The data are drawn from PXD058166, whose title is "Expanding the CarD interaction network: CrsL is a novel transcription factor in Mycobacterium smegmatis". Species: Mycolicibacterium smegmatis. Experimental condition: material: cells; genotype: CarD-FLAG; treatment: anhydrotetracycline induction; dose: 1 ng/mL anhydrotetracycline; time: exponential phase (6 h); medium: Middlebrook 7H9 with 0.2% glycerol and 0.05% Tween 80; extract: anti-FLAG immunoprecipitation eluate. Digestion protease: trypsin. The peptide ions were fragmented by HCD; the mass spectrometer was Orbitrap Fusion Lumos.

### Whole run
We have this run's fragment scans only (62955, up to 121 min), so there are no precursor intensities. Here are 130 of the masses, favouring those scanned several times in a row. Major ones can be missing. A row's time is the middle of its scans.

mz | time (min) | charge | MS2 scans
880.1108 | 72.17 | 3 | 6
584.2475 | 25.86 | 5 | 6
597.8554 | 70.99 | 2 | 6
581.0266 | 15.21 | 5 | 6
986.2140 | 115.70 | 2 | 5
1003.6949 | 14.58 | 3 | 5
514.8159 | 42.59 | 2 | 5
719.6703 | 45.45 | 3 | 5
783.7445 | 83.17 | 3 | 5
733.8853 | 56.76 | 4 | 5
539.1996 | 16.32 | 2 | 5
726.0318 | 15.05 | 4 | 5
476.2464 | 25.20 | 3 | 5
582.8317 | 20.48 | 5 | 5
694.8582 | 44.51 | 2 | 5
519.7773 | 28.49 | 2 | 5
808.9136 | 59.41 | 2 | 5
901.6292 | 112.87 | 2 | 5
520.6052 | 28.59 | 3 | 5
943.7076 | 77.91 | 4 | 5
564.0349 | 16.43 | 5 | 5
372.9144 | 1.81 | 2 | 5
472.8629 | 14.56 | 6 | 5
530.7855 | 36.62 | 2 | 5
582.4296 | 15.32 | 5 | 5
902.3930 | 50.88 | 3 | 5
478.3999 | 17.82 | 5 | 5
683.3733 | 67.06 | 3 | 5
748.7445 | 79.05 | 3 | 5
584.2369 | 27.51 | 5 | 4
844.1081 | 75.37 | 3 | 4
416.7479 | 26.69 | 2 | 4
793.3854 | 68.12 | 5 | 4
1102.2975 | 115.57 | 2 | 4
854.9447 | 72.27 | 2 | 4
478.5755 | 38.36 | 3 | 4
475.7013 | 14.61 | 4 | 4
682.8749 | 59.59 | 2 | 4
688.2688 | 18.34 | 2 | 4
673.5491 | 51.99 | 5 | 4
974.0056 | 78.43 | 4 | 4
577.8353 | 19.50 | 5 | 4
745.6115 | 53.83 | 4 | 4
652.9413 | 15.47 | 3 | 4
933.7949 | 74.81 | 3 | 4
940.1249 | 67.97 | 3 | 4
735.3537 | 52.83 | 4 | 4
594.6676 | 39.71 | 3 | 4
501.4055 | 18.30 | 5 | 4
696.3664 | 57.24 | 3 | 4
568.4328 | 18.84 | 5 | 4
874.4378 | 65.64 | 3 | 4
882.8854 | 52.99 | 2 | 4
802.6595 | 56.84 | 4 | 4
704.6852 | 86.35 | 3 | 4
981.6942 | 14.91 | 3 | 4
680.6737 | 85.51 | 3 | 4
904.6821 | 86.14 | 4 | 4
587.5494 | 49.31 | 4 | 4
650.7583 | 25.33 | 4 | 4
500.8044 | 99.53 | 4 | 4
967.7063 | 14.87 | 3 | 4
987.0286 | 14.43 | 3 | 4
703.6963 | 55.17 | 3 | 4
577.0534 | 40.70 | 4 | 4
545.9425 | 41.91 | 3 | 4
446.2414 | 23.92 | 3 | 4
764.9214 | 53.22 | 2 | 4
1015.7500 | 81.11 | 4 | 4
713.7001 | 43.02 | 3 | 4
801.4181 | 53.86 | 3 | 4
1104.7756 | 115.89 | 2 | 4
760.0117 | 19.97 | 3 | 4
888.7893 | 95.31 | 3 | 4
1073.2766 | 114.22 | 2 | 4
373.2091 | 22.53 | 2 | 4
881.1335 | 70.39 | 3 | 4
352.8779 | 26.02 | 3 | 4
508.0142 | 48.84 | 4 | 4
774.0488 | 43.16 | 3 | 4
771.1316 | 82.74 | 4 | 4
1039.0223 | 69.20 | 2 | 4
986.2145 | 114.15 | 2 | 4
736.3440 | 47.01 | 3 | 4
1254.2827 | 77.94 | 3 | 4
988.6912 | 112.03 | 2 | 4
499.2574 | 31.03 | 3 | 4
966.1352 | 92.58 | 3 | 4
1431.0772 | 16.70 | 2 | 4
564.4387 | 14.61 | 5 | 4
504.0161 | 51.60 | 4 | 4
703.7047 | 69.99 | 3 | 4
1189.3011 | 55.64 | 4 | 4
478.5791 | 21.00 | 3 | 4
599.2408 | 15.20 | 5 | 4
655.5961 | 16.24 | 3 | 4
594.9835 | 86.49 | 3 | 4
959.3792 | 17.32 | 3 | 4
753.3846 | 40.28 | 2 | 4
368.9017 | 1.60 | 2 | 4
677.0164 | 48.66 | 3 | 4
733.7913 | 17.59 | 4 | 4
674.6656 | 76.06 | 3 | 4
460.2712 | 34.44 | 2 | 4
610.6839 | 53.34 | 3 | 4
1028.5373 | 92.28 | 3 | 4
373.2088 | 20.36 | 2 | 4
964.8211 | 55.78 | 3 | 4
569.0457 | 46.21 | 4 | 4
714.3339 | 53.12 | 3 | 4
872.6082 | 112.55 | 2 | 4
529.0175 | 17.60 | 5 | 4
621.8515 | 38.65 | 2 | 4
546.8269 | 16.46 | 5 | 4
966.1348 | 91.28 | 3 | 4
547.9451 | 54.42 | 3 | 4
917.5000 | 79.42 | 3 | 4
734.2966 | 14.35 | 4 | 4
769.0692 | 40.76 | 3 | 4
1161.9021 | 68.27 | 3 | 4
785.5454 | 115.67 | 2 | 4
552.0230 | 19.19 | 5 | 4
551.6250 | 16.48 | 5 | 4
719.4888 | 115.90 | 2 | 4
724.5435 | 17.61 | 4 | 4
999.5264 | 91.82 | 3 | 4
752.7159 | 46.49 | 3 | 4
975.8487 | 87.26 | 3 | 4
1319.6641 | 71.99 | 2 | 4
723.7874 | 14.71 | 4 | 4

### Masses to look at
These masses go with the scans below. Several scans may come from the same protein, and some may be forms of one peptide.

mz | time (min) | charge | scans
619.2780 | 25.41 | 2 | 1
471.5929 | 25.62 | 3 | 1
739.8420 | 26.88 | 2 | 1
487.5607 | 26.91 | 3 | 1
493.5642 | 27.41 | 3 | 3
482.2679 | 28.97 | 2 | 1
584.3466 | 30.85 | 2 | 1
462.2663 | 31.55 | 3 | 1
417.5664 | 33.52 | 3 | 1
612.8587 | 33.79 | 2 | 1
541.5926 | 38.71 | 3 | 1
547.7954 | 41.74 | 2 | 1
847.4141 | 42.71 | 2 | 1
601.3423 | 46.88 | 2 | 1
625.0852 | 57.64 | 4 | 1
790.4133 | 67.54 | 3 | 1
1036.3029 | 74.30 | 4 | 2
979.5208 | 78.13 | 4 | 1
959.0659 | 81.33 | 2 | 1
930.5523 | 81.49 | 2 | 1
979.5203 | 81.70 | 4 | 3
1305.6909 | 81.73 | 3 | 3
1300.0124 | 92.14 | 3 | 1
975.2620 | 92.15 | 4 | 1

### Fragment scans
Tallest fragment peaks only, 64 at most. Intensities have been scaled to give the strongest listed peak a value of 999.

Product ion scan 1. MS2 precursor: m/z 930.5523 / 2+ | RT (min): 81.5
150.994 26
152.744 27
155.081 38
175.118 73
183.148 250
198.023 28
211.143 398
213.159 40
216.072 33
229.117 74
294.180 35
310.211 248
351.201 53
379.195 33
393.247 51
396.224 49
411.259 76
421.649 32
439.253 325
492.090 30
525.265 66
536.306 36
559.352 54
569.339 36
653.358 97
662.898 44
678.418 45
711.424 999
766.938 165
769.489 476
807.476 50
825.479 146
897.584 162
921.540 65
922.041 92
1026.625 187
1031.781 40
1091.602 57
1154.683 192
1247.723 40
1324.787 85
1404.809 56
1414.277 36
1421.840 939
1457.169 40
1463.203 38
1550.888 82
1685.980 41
Ranking:
1. PLVEPGLQEKPLSIALR (confident, 99%)
Ion assignments: 711.424 y(13)^2, 1421.840 y(13), 769.489 y(7), 211.143 b(2), 439.253 b(4), 183.148 a(2), 310.211 b(3), 1154.683 y(10), 1026.625 y(9), 766.938 y(14)-18^2, 897.584 y(8), 825.479 y(15)^2, 653.358 int(PGLQEK), 922.041 p-17^2, 1324.787 y(12), 1550.888 y(14), 411.259 a(4), 229.117 int(VE), 175.118 y(1), 525.265 int(PGLQE), 921.540 p-18^2, 1091.602 b(10), 1404.809 y(13)-17, 559.352 y(5), 396.224 int(PGLQ), 662.898 y(12)^2, 1685.980 b(16), 213.159 int(LV), 155.081 int(PG), 536.306 b(5)

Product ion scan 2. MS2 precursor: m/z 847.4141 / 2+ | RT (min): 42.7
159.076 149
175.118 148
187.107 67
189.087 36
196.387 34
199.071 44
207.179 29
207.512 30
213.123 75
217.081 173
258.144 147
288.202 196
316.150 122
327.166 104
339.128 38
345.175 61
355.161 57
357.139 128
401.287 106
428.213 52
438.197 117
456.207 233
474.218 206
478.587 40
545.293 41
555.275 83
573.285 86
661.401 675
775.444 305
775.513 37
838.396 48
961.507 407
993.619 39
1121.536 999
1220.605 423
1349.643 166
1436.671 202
Ranking:
1. TGVSEVC(cam)DANPYLLR (confident, 99%)
Ion assignments: 1121.536 y(9), 661.401 y(5), 1220.605 y(10), 961.507 y(8), 775.444 y(6), 456.207 b(5)-18, 474.218 b(5), 1436.671 y(12), 288.202 y(2), 217.081 int(SE), 1349.643 y(11), 159.076 b(2), 175.118 y(1), 258.144 b(3), 316.150 int(VSE), 401.287 y(3), 327.166 b(4)-18, 573.285 b(6), 555.275 b(6)-18, 187.107 int(VS), 345.175 b(4), 199.071 int(SE-18), 545.293 a(6), 189.087 int(SE-28)

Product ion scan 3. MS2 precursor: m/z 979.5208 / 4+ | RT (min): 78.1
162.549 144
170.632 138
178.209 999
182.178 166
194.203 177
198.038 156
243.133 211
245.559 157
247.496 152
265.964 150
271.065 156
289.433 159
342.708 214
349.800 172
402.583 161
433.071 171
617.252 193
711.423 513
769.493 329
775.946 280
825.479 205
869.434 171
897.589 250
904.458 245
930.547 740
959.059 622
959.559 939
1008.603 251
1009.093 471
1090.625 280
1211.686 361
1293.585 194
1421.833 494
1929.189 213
Against scan 1, the neutral mass is about 2054.96 Da heavier. The peaks in common include that scan's y(7), y(8), y(13), y(13)^2 and y(15)^2.
Ranking:
1. QINDYYNQLGDGILEYVGPLVEPGLQEKPLSIALR (fairly confident, 90%)
Ion assignments: 959.559 y(18)^2 M+1, 930.547 y(17)^2, 959.059 y(18)^2, 711.423 y(13)^2, 1421.833 y(13), 769.493 y(7), 775.946 y(14)^2, 1008.603 y(19)^2, 897.589 y(8), 243.133 int(LE), 825.479 y(15)^2, 617.252 b(5)-17

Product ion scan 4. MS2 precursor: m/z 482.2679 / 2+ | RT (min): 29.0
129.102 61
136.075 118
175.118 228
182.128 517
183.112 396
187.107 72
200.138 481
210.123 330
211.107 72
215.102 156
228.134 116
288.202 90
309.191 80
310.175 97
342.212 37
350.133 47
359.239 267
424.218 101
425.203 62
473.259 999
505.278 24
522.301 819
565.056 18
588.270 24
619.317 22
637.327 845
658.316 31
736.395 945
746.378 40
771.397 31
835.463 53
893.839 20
Ranking:
1. QVVDYALR (confident, 99%)
Ion assignments: 473.259 p-18^2, 736.395 y(6), 637.327 y(5), 522.301 y(4), 200.138 a(2), 210.123 b(2)-18, 359.239 y(3), 175.118 y(1), 215.102 int(VD), 136.075 imm Y, 228.134 b(2), 424.218 b(4)-18, 310.175 b(3)-17, 288.202 y(2), 309.191 b(3)-18, 187.107 int(VD-28), 211.107 b(2)-17, 425.203 b(4)-17, 835.463 y(7), 350.133 int(DYA), 342.212 y(3)-17, 658.316 b(6)-18, 771.397 b(7)-18, 588.270 b(5)-17, 505.278 y(4)-17, 619.317 y(5)-18

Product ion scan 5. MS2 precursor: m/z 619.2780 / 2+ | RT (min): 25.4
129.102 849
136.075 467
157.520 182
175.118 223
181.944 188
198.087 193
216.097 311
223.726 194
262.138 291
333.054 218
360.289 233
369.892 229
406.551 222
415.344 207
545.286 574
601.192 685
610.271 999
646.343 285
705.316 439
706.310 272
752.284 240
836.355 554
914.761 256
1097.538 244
Ranking:
1. QSSVMC(cam)PIC(cam)R (confident, 98%)
Ion assignments: 610.271 p-18^2, 545.286 y(4), 836.355 y(6), 705.316 y(5), 216.097 b(2), 175.118 y(1), 198.087 b(2)-18

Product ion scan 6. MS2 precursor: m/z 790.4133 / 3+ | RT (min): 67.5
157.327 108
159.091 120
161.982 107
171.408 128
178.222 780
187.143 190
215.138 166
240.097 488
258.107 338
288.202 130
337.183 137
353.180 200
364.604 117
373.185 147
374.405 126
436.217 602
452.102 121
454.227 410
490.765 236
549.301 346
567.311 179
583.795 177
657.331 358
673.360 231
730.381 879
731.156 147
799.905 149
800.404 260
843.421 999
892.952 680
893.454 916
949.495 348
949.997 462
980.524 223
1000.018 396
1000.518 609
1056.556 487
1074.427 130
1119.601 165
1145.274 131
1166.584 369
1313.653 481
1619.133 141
Ranking:
1. EQLTLVSWVFGEHLGPVSGSAR (confident, 99%)
Ion assignments: 843.421 y(16)^2, 893.454 y(17)^2 M+1, 730.381 y(8), 892.952 y(17)^2, 1000.518 y(19)^2 M+1, 240.097 b(2)-18, 1313.653 y(13), 949.997 y(18)^2 M+1, 454.227 b(4)-18, 1000.018 y(19)^2, 1166.584 y(12), 657.331 y(13)^2, 949.495 y(18)^2, 258.107 b(2), 800.404 y(15)^2 M+1, 490.765 y(10)^2, 673.360 y(7), 980.524 y(10), 353.180 b(3)-18, 187.143 int(LT-28), 567.311 b(5)-18, 583.795 y(12)^2, 215.138 int(LT), 799.905 y(15)^2, 373.185 y(4)-17, 337.183 y(7)^2, 159.091 imm W

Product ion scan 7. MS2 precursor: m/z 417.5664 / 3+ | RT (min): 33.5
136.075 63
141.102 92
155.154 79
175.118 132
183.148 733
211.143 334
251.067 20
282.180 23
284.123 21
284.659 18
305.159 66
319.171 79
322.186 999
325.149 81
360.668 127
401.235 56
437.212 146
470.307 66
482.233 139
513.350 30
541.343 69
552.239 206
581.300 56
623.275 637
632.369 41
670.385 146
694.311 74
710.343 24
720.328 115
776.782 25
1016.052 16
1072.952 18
Ranking:
1. RSLLAEVYSGR (confident, 99%)
Ion assignments: 670.385 b(6), 482.233 y(4), 175.118 y(1), 319.171 y(3), 541.343 b(5), 470.307 b(4), 136.075 imm Y, 581.300 y(5), 513.350 a(5), 710.343 y(6)

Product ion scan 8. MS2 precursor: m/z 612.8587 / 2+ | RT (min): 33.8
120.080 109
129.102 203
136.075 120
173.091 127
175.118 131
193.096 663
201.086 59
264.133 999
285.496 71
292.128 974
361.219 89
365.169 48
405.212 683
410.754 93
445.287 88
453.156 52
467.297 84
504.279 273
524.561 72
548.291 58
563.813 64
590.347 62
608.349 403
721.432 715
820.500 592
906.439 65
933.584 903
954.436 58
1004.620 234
Ranking:
1. (cam)-YALVIYAAKR (fairly confident, 85%)
Ion assignments: 264.133 a(2), 292.128 b(2), 933.584 y(8), 721.432 y(6), 405.212 b(3), 193.096 a(1), 820.500 y(7), 608.349 y(5), 504.279 b(4), 1004.620 y(9), 175.118 y(1), 136.075 imm Y, 410.754 y(7)^2, 361.219 y(6)^2, 445.287 y(4), 467.297 y(8)^2

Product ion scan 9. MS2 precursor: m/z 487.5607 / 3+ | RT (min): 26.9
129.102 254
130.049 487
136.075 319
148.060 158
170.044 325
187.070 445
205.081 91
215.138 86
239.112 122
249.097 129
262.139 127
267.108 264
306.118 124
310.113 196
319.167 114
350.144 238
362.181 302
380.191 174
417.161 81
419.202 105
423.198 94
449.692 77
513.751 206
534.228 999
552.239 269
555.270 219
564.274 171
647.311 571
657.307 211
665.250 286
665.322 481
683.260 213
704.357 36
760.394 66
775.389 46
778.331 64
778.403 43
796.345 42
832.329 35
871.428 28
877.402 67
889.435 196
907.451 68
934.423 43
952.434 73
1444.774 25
Ranking:
1. EIHGDLLE(-h2o)HTEGE (tentative, 50%)
2. EIHGDLLEHT(-h2o)EGE (doubtful, 25%)
3. EHIGDLLE(-h2o)HTEGE (doubtful, 5%)
4. EIHGDLLEHTE(-h2o)GE (doubtful, 5%)
Ion assignments, assuming the first: 534.228 b(5)-18, 647.311 b(6)-18, 130.049 y(1)-18, 665.322 b(6), 187.070 y(2)-18, 362.181 b(3)-18, 665.250 y(6)-18, 552.239 b(5), 350.144 int(E(-h2o)HT), 555.270 b(10)-18^2, 683.260 y(6), 657.307 b(12)^2, 513.751 b(9)^2, 889.435 b(8), 310.113 int(HGD), 380.191 b(3), 564.274 b(10)^2, 148.060 y(1), 249.097 int(E(-h2o)H), 239.112 int(HT), 419.202 b(4)-18, 423.198 int(IHGD), 205.081 y(2), 215.138 a(2), 417.161 y(4)-18, 760.394 b(7)-18, 778.331 y(7)-18, 778.403 b(7), 796.345 y(7), 871.428 b(8)-18

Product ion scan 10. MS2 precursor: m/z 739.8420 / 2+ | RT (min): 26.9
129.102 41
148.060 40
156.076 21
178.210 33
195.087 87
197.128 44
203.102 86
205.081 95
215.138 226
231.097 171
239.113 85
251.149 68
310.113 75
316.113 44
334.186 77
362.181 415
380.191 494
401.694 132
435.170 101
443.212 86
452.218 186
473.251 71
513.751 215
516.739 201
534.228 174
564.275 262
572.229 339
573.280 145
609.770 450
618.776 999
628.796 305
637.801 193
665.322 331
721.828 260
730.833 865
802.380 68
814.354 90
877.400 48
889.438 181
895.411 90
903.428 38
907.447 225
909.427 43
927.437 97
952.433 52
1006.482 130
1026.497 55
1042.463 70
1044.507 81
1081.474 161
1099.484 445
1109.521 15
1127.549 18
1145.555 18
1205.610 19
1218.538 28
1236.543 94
Ranking:
1. EIHGDLLEHTEGE (confident, 99%)
Ion assignments: 618.776 y(11)^2, 730.833 p-18^2, 380.191 b(3), 609.770 y(11)-18^2, 1099.484 y(10), 362.181 b(3)-18, 572.229 y(5), 665.322 b(6), 628.796 b(11)-18^2, 564.275 b(10)-18^2, 215.138 a(2), 907.447 b(8), 513.751 b(9)-18^2, 637.801 b(11)^2, 889.438 b(8)-18, 534.228 b(5)-18, 231.097 int(TE), 1081.474 y(10)-18, 573.280 b(10)^2, 435.170 y(4), 927.437 y(8), 205.081 y(2), 1236.543 y(11), 814.354 y(7), 195.087 int(HG), 203.102 int(TE-28), 239.113 int(HT), 1044.507 b(9), 310.113 int(HGD), 1042.463 y(9), 251.149 int(IH), 1026.497 b(9)-18, 316.113 y(3)-18, 909.427 y(8)-18, 148.060 y(1), 1218.538 y(11)-18, 1145.555 b(10), 1127.549 b(10)-18

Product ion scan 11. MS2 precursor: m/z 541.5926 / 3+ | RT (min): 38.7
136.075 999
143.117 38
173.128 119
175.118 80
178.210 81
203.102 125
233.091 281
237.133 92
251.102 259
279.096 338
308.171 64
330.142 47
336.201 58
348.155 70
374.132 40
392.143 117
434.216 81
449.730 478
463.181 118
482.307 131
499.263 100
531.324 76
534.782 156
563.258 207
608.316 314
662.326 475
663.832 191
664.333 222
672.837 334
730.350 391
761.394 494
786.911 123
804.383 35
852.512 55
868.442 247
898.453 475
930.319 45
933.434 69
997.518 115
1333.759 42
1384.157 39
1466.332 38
Ranking:
1. YDEFAVHVVEVC(cam)R (confident, 99%)
Ion assignments: 136.075 imm Y, 761.394 y(6), 449.730 y(7)^2, 898.453 y(7), 662.326 y(5), 730.350 y(12)^2, 279.096 b(2), 672.837 y(11)^2, 608.316 y(10)^2, 251.102 a(2), 664.333 y(11)-18^2 M+1, 563.258 y(4), 663.832 y(11)-18^2, 534.782 y(9)^2, 463.181 int(DEFA), 392.143 int(DEF), 997.518 y(8), 499.263 y(8)^2, 237.133 int(VH), 434.216 y(3), 175.118 y(1), 348.155 int(EFA), 308.171 int(AVH), 336.201 int(VHV), 330.142 int(EFA-18), 374.132 int(DEF-18)

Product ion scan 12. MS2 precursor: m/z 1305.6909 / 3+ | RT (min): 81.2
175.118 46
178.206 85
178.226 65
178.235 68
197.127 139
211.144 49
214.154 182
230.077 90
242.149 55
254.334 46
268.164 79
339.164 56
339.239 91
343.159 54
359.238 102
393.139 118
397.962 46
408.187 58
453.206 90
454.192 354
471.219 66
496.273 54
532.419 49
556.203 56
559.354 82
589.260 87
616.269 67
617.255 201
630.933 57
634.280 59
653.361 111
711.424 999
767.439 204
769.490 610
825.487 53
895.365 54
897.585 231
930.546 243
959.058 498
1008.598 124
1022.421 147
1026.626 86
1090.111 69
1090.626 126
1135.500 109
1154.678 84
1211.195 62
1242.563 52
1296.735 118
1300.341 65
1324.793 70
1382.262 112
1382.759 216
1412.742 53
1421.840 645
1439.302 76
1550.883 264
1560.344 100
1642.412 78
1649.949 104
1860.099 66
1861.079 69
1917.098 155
The same neutral mass as scan 3, at another charge, but 3 min later. Shared peaks include scan 3's y(7), y(8), y(13), y(13)^2, y(15)^2, y(17)^2, y(18)^2 and y(19)^2.
Ranking:
1. QINDYYNQLGDGILEYVGPLVEPGLQEKPLSIALR (confident, 99%)
Ion assignments: 711.424 y(13)^2, 1421.840 y(13), 769.490 y(7), 959.058 y(18)^2, 454.192 b(4)-17, 1550.883 y(14), 930.546 y(17)^2, 897.585 y(8), 1382.759 y(26)^2 M+1, 767.439 y(14)-17^2, 617.255 b(5)-17, 214.154 a(2), 1917.098 y(18), 1022.421 b(8)-17, 1008.598 y(19)^2, 393.139 int(NDY), 1382.262 y(26)^2, 653.361 int(PGLQEK), 1135.500 b(9)-17, 1649.949 y(15), 359.238 y(3), 339.239 int(KPL), 453.206 b(4)-18, 230.077 int(ND), 1026.626 y(9), 1154.678 y(10), 559.354 y(5), 268.164 int(GPL), 1324.793 y(12), 616.269 b(5)-18, 1860.099 y(17), 471.219 b(4), 1211.195 y(22)^2, 634.280 b(5), 339.164 b(3)-17, 556.203 int(NDYY), 242.149 b(2), 343.159 int(IND), 825.487 y(15)^2, 211.144 int(PL), 175.118 y(1)

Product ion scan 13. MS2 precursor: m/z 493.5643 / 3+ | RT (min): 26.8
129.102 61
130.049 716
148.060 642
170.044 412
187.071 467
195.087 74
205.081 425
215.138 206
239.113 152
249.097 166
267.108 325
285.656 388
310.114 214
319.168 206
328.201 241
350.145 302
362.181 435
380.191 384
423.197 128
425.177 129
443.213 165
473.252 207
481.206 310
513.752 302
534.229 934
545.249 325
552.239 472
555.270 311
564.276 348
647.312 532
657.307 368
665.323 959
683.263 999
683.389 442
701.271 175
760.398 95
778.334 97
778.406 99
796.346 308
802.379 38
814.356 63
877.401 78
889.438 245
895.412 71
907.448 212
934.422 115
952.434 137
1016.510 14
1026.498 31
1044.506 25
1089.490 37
Same neutral mass as scan 10, in a different charge state and at about the same time. Shared peaks include that scan's b(3), b(6), b(8), b(9), y(1), y(2) and y(7).
Ranking:
1. EIHGDLLEHTEGE (fairly confident, 95%)
Ion assignments: 683.263 y(6)-18, 665.323 b(6), 534.229 b(5)-18, 130.049 y(1)-18, 148.060 y(1), 647.312 b(6)-18, 552.239 b(5), 187.071 y(2)-18, 362.181 b(3)-18, 205.081 y(2), 380.191 b(3), 657.307 b(12)-18^2, 564.276 b(10)-18^2, 267.108 int(EH), 796.346 y(7)-18, 513.752 b(9)-18^2, 889.438 b(8)-18, 310.114 int(HGD), 907.448 b(8), 215.138 a(2), 701.271 y(6), 249.097 int(EH-18), 239.113 int(HT), 425.177 int(HTEG), 423.197 int(IHGD), 778.406 b(7), 760.398 b(7)-18, 195.087 int(HG), 814.356 y(7), 1026.498 b(9)-18, 1044.506 b(9), 1016.510 a(9)

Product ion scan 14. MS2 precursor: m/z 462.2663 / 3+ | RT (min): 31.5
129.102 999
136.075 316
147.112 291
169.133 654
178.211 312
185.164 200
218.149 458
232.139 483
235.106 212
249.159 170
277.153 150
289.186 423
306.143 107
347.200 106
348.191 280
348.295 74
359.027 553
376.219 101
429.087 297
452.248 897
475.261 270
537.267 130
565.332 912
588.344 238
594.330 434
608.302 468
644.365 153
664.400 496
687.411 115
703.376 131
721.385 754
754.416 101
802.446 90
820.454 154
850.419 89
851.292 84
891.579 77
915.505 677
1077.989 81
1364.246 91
Ranking:
1. ASSKYALVIYAAK (confident, 99%)
Ion assignments: 129.102 y(1)-18, 565.332 y(5), 452.248 y(4), 721.385 b(7), 664.400 y(6), 608.302 b(6), 218.149 y(2), 289.186 y(3), 136.075 imm Y, 147.112 y(1), 348.191 int(YAL), 235.106 int(YA), 249.159 int(IY-28), 820.454 b(8), 277.153 int(IY), 703.376 b(7)-18, 537.267 b(5), 306.143 int(YAA), 376.219 int(VIY), 802.446 b(8)-18

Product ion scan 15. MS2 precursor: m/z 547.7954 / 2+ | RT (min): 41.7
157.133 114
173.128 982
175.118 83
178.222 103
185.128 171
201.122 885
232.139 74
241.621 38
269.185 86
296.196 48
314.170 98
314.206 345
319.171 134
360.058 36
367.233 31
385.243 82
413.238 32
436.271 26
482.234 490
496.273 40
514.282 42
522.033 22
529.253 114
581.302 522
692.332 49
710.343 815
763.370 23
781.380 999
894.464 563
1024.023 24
Compared with scan 7, this peptide measures about 156.10 Da lighter. Recurring here: scan 7's y(1), y(3), y(4), y(5) and y(6). Shifted by that mass: scan 7's b(4) to 314.206 (b(3) here), b(5) to 385.243 (b(4) here), b(6) to 514.282 (b(5) here).
Ranking:
1. SLLAEVYSGR (confident, 99%)
Ion assignments: 781.380 y(7), 173.128 a(2), 201.122 b(2), 710.343 y(6), 894.464 y(8), 581.302 y(5), 482.234 y(4), 314.206 b(3), 185.128 int(LA), 319.171 y(3), 157.133 int(LA-28), 314.170 int(LAE), 175.118 y(1), 385.243 b(4), 232.139 y(2), 692.332 y(6)-18, 296.196 b(3)-18, 514.282 b(5), 496.273 b(5)-18, 413.238 int(LAEV), 367.233 b(4)-18, 763.370 y(7)-18

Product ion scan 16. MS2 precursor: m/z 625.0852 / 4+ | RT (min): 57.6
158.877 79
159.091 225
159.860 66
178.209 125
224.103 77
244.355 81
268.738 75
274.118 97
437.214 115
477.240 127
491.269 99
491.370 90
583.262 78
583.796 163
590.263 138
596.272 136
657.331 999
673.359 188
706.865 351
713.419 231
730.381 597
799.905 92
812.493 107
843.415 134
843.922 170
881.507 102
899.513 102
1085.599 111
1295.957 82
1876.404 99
Compared with scan 6, the neutral mass is about 128.09 Da heavier. Shared peaks include scan 6's y(7), y(8), y(12)^2, y(13)^2, y(15)^2 and y(16)^2.
Ranking:
1. KEQLTLVSWVFGEHLGPVSGSAR (fairly confident, 90%)
Ion assignments: 657.331 y(13)^2, 730.381 y(8), 706.865 y(14)^2, 713.419 b(6), 159.091 imm W, 673.359 y(7), 843.922 y(16)^2 M+1, 583.796 y(12)^2, 843.415 y(16)^2, 477.240 y(5), 437.214 int(GEHL), 1085.599 b(9), 812.493 b(7), 881.507 b(8)-18, 899.513 b(8), 274.118 int(SW), 799.905 y(15)^2

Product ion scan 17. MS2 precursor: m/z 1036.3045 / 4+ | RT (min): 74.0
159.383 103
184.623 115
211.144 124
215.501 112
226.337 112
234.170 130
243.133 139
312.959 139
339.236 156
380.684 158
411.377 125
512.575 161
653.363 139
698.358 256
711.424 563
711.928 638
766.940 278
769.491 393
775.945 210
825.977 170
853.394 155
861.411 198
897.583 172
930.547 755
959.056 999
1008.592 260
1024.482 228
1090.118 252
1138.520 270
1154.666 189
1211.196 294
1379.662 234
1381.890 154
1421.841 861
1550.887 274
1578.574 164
Against scan 3, the neutral mass is about 227.13 Da heavier. The peaks in common include that scan's y(7), y(8), y(13), y(13)^2, y(14)^2, y(17)^2, y(18)^2 and y(19)^2.
Ranking:
1. ARQINDYYNQLGDGILEYVGPLVEPGLQEKPLSIALR (fairly confident, 90%)
Ion assignments: 959.056 y(18)^2, 1421.841 y(13), 930.547 y(17)^2, 711.928 y(13)^2 M+1, 711.424 y(13)^2, 769.491 y(7), 1211.196 y(22)^2, 766.940 y(14)-18^2, 1550.887 y(14), 1138.520 b(9), 1008.592 y(19)^2, 698.358 b(6), 1090.118 y(20)^2, 1379.662 b(11), 1024.482 b(8), 775.945 y(14)^2, 861.411 b(7), 897.583 y(8), 339.236 int(KPL), 653.363 int(PGLQEK), 243.133 int(LE), 211.144 int(PL)

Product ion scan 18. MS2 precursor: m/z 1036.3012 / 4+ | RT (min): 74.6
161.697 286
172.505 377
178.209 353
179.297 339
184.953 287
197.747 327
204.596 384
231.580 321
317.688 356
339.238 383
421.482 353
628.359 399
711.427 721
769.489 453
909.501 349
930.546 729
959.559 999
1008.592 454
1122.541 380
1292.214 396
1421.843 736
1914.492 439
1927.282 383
Same precursor as scan 17. Shared peaks include scan 17's y(7), y(13), y(13)^2, y(17)^2 and y(19)^2.
Ranking:
1. ARQINDYYNQLGDGILEYVGPLVEPGLQEKPLSIALR (tentative, 60%)
Ion assignments: 1421.843 y(13), 930.546 y(17)^2, 711.427 y(13)^2, 1008.592 y(19)^2, 769.489 y(7), 339.238 int(KPL)

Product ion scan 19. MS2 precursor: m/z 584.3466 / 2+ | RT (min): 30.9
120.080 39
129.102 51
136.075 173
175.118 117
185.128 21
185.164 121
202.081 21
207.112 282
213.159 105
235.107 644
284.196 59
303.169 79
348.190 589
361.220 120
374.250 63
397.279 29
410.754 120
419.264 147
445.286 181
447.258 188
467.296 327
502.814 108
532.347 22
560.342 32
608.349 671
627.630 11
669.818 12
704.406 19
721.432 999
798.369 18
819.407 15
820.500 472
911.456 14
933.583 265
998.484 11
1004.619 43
Against scan 8, this peptide measures about 57.02 Da lighter. The peaks in common include scan 8's y(5), y(6), y(6)^2, y(7), y(7)^2, y(8), y(8)^2 and y(9). Moved by the same mass: that scan's b(2) to 235.107, b(3) to 348.190, b(4) to 447.258.
Ranking:
1. YALVIYAAKR (confident, 99%)
Ion assignments: 721.432 y(6), 608.349 y(5), 235.107 b(2), 348.190 b(3), 820.500 y(7), 467.296 y(8)^2, 207.112 a(2), 933.583 y(8), 447.258 b(4), 445.286 y(4), 136.075 imm Y, 419.264 a(4), 185.164 int(LV-28), 410.754 y(7)^2, 361.220 y(6)^2, 175.118 y(1), 502.814 y(9)^2, 213.159 int(LV), 374.250 y(3), 284.196 int(ALV), 1004.619 y(9), 560.342 b(5), 397.279 int(ALVI), 532.347 a(5), 185.128 int(AL), 704.406 y(6)-17

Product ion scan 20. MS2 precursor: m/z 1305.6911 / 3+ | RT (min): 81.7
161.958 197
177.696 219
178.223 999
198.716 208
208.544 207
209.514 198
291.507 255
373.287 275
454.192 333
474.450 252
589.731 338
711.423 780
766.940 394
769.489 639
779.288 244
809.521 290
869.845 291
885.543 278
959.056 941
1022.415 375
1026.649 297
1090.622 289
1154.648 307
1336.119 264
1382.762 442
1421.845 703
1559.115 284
Same precursor as scan 12. Shared peaks include scan 12's y(7), y(13), y(13)^2 and y(18)^2.
Ranking:
1. QINDYYNQLGDGILEYVGPLVEPGLQEKPLSIALR (tentative, 60%)
Ion assignments: 959.056 y(18)^2, 711.423 y(13)^2, 1421.845 y(13), 769.489 y(7), 766.940 y(14)-18^2, 1022.415 b(8)-17, 454.192 b(4)-17, 1154.648 y(21)^2

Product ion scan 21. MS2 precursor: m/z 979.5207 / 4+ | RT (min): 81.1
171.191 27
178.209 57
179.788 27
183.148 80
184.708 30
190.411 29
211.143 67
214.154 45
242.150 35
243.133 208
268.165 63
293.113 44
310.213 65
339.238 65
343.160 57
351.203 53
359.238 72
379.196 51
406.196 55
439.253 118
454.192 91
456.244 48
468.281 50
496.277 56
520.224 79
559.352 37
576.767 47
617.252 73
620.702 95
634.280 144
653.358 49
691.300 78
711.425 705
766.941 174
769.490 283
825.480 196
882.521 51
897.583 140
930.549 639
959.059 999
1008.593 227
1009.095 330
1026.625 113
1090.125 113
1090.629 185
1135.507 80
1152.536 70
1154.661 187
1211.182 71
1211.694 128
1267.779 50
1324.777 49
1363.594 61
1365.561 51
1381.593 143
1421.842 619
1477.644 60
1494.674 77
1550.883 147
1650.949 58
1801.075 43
The same precursor as scan 3, but 3 min later. The peaks in common include that scan's y(7), y(8), y(13), y(13)^2, y(15)^2, y(17)^2, y(18)^2 and y(19)^2.
Ranking:
1. QINDYYNQLGDGILEYVGPLVEPGLQEKPLSIALR (confident, 99%)
Ion assignments: 959.059 y(18)^2, 711.425 y(13)^2, 930.549 y(17)^2, 1421.842 y(13), 1009.095 y(19)^2 M+1, 769.490 y(7), 1008.593 y(19)^2, 243.133 int(LE), 825.480 y(15)^2, 1090.629 y(20)^2 M+1, 766.941 y(14)-18^2, 1550.883 y(14), 634.280 b(5), 1381.593 b(12), 897.583 y(8), 1211.694 y(22)^2 M+1, 439.253 int(PLVE), 1090.125 y(20)^2, 1026.625 y(9), 620.702 y(17)^3, 454.192 b(4)-17, 183.148 int(PL-28), 1135.507 b(9)-17, 1494.674 b(13), 617.252 b(5)-17, 359.238 y(3), 1211.182 y(22)^2, 1152.536 b(9), 211.143 int(PL), 310.213 int(PLV), 339.238 int(KPL), 268.165 int(GPL), 1363.594 b(12)-18, 1477.644 b(13)-17, 343.160 int(IND), 406.196 int(LEY), 468.281 int(EKPL), 1267.779 y(11), 653.358 int(PGLQEK), 1324.777 y(12), 214.154 a(2), 293.113 int(EY), 559.352 y(5), 242.150 b(2)

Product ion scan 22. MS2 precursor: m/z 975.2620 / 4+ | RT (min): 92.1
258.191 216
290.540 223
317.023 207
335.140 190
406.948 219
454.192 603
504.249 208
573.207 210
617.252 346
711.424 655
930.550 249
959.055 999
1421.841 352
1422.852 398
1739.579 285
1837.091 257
Against scan 12, this peptide measures about 17.03 Da lighter. Shared peaks include scan 12's y(13), y(13)^2, y(17)^2 and y(18)^2. Moved by the same mass: that scan's b(4) to 454.192, b(5) to 617.252.
Ranking:
1. (pyro)-QINDYYNQLGDGILEYVGPLVEPGLQEKPLSIALR (tentative, 60%)
Ion assignments: 959.055 y(18)^2, 711.424 y(13)^2, 454.192 b(4), 1422.852 y(13) M+1, 1421.841 y(13), 617.252 b(5), 930.550 y(17)^2

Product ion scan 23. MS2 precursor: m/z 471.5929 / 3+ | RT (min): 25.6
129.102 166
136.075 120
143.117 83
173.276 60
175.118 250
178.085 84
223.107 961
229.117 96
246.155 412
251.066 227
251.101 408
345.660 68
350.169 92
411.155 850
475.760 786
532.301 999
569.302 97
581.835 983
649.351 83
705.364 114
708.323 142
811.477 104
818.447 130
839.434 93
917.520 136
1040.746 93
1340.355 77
Ranking:
1. SYVLGAPRPPEAR (confident, 99%)
Ion assignments: 532.301 y(10)^2, 581.835 y(11)^2, 223.107 a(2), 475.760 y(9)^2, 246.155 y(2), 251.101 b(2), 175.118 y(1), 136.075 imm Y, 569.302 y(5), 350.169 b(3)

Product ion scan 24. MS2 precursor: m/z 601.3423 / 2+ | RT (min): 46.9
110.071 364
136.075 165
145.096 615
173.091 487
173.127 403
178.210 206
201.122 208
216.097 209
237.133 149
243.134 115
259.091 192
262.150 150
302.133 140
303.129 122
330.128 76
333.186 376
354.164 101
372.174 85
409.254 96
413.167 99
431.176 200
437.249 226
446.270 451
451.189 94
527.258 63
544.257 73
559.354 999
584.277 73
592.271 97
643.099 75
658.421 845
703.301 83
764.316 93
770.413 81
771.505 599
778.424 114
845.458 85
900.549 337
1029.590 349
Ranking:
1. TAEELVLLASR (confident, 99%)
Ion assignments: 559.354 y(5), 658.421 y(6), 145.096 a(2), 771.505 y(7), 173.091 b(2), 446.270 y(4), 333.186 y(3), 1029.590 y(9), 900.549 y(8), 431.176 b(4), 259.091 int(EE), 262.150 y(2), 302.133 b(3), 243.134 int(EL), 354.164 int(EEL-18), 413.167 b(4)-18, 372.174 int(EEL), 330.128 int(AEE), 544.257 b(5)

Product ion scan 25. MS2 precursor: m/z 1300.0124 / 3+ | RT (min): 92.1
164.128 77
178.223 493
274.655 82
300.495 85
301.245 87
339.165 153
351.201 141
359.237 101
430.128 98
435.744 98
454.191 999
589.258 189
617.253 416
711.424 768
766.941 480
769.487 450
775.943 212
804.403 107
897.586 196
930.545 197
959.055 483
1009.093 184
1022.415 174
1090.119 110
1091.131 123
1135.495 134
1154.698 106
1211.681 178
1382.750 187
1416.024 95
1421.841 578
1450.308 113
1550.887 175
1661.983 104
Compared with scan 12, the neutral mass is about 17.04 Da lighter. Shared peaks include that scan's y(3), y(7), y(8), y(13), y(13)^2, y(14), y(17)^2 and y(18)^2. Moved by the same mass: scan 12's b(4) to 454.191, b(5) to 617.253.
Ranking:
1. (pyro)-QINDYYNQLGDGILEYVGPLVEPGLQEKPLSIALR (fairly confident, 90%)
Ion assignments: 454.191 b(4), 711.424 y(13)^2, 1421.841 y(13), 959.055 y(18)^2, 766.941 y(14)-18^2, 769.487 y(7), 617.253 b(5), 775.943 y(14)^2, 930.545 y(17)^2, 897.586 y(8), 589.258 a(5), 1550.887 y(14), 1022.415 b(8), 339.165 b(3), 1135.495 b(9), 1090.119 y(20)^2, 359.237 y(3)

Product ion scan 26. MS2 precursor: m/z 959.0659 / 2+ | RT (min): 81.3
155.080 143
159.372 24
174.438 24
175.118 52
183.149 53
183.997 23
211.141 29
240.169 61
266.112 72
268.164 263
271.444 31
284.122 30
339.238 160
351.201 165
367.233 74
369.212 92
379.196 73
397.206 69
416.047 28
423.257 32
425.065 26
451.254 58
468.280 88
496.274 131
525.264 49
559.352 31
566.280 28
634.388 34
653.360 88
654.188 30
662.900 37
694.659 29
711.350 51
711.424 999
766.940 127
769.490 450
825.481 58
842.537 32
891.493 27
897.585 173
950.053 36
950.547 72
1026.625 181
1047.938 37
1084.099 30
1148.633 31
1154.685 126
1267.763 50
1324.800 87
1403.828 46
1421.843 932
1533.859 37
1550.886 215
Compared with scan 1, the neutral mass is about 57.03 Da heavier. The peaks in common include scan 1's y(9), y(10), y(12), y(12)^2, y(13), y(13)^2, y(14) and y(15)^2. Moved by the same mass: scan 1's b(2) to 268.164 (b(3) here), b(3) to 367.233 (b(4) here), b(4) to 496.274 (b(5) here), b(10) to 1148.633 (b(11) here).
Ranking:
1. GPLVEPGLQEKPLSIALR (confident, 99%)
Ion assignments: 711.424 y(13)^2, 1421.843 y(13), 769.490 y(7), 268.164 b(3), 1550.886 y(14), 1026.625 y(9), 897.585 y(8), 339.238 a(4), 155.080 b(2), 496.274 b(5), 766.940 y(14)-18^2, 1154.685 y(10), 468.280 a(5), 653.360 int(PGLQEK), 1324.800 y(12), 367.233 b(4), 266.112 int(EPG-18), 950.547 p-17^2, 397.206 int(EPGL), 240.169 a(3), 825.481 y(15)^2, 183.149 int(PL-28), 175.118 y(1), 1267.763 y(11), 525.264 int(PGLQE), 1403.828 y(13)-18, 662.900 y(12)^2, 1533.859 y(14)-17, 950.053 p-18^2, 634.388 y(11)^2, 559.352 y(5), 1148.633 b(11), 284.122 int(EPG), 211.141 int(PL), 891.493 b(9)

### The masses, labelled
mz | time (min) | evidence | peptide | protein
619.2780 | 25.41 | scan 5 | QSSVMC(cam)PIC(cam)R | DUF5318 domain-containing protein (A0R7G3)
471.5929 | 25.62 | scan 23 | SYVLGAPRPPEAR | DUF5318 domain-containing protein (A0R7G3)
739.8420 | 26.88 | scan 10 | EIHGDLLEHTEGE | rpoZ
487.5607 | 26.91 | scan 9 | EIHGDLLE(-h2o)HTEGE (only a guess) | rpoZ, if the peptide is right
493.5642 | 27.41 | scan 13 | EIHGDLLEHTEGE | rpoZ
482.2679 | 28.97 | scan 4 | QVVDYALR | DUF5318 domain-containing protein (A0R7G3)
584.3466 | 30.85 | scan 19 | YALVIYAAKR | rpoZ
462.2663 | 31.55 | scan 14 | ASSKYALVIYAAK | rpoZ
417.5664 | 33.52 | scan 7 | RSLLAEVYSGR | DUF5318 domain-containing protein (A0R7G3)
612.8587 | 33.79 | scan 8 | (cam)-YALVIYAAKR | rpoZ
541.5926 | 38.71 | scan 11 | YDEFAVHVVEVC(cam)R | DUF5318 domain-containing protein (A0R7G3)
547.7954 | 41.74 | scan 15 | SLLAEVYSGR | DUF5318 domain-containing protein (A0R7G3)
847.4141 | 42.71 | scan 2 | TGVSEVC(cam)DANPYLLR | DUF5318 domain-containing protein (A0R7G3)
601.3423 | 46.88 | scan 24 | TAEELVLLASR | DUF5318 domain-containing protein (A0R7G3)
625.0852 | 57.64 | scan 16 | KEQLTLVSWVFGEHLGPVSGSAR | DUF5318 domain-containing protein (A0R7G3)
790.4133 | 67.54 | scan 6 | EQLTLVSWVFGEHLGPVSGSAR | DUF5318 domain-containing protein (A0R7G3)
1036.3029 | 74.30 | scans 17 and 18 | ARQINDYYNQLGDGILEYVGPLVEPGLQEKPLSIALR | rpoZ
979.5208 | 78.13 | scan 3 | QINDYYNQLGDGILEYVGPLVEPGLQEKPLSIALR | rpoZ
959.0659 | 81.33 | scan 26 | GPLVEPGLQEKPLSIALR | rpoZ
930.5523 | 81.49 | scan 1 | PLVEPGLQEKPLSIALR | rpoZ
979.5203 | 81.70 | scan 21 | QINDYYNQLGDGILEYVGPLVEPGLQEKPLSIALR | rpoZ
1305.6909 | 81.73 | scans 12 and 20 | QINDYYNQLGDGILEYVGPLVEPGLQEKPLSIALR | rpoZ
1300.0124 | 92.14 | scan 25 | (pyro)-QINDYYNQLGDGILEYVGPLVEPGLQEKPLSIALR | rpoZ
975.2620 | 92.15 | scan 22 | (pyro)-QINDYYNQLGDGILEYVGPLVEPGLQEKPLSIALR (uncertain) | rpoZ, if the peptide is right

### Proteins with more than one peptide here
- Scans 1, 3, 8, 10, 12, 13, 14, 17, 19, 21, 25 and 26: 7 peptides of DNA-directed RNA polymerase subunit omega (rpoZ, A0QWT1). These scans cover residues 44-107 of its 107 residues. Scans 9, 18, 20 and 22 may belong here too.
- Scans 2, 4, 5, 6, 7, 11, 15, 16, 23 and 24: 10 peptides of DUF5318 domain-containing protein (MSMEG_6901, A0R7G3). These scans cover residues 25-32, 34-59, 67-123 and 133-145 of its 162 residues.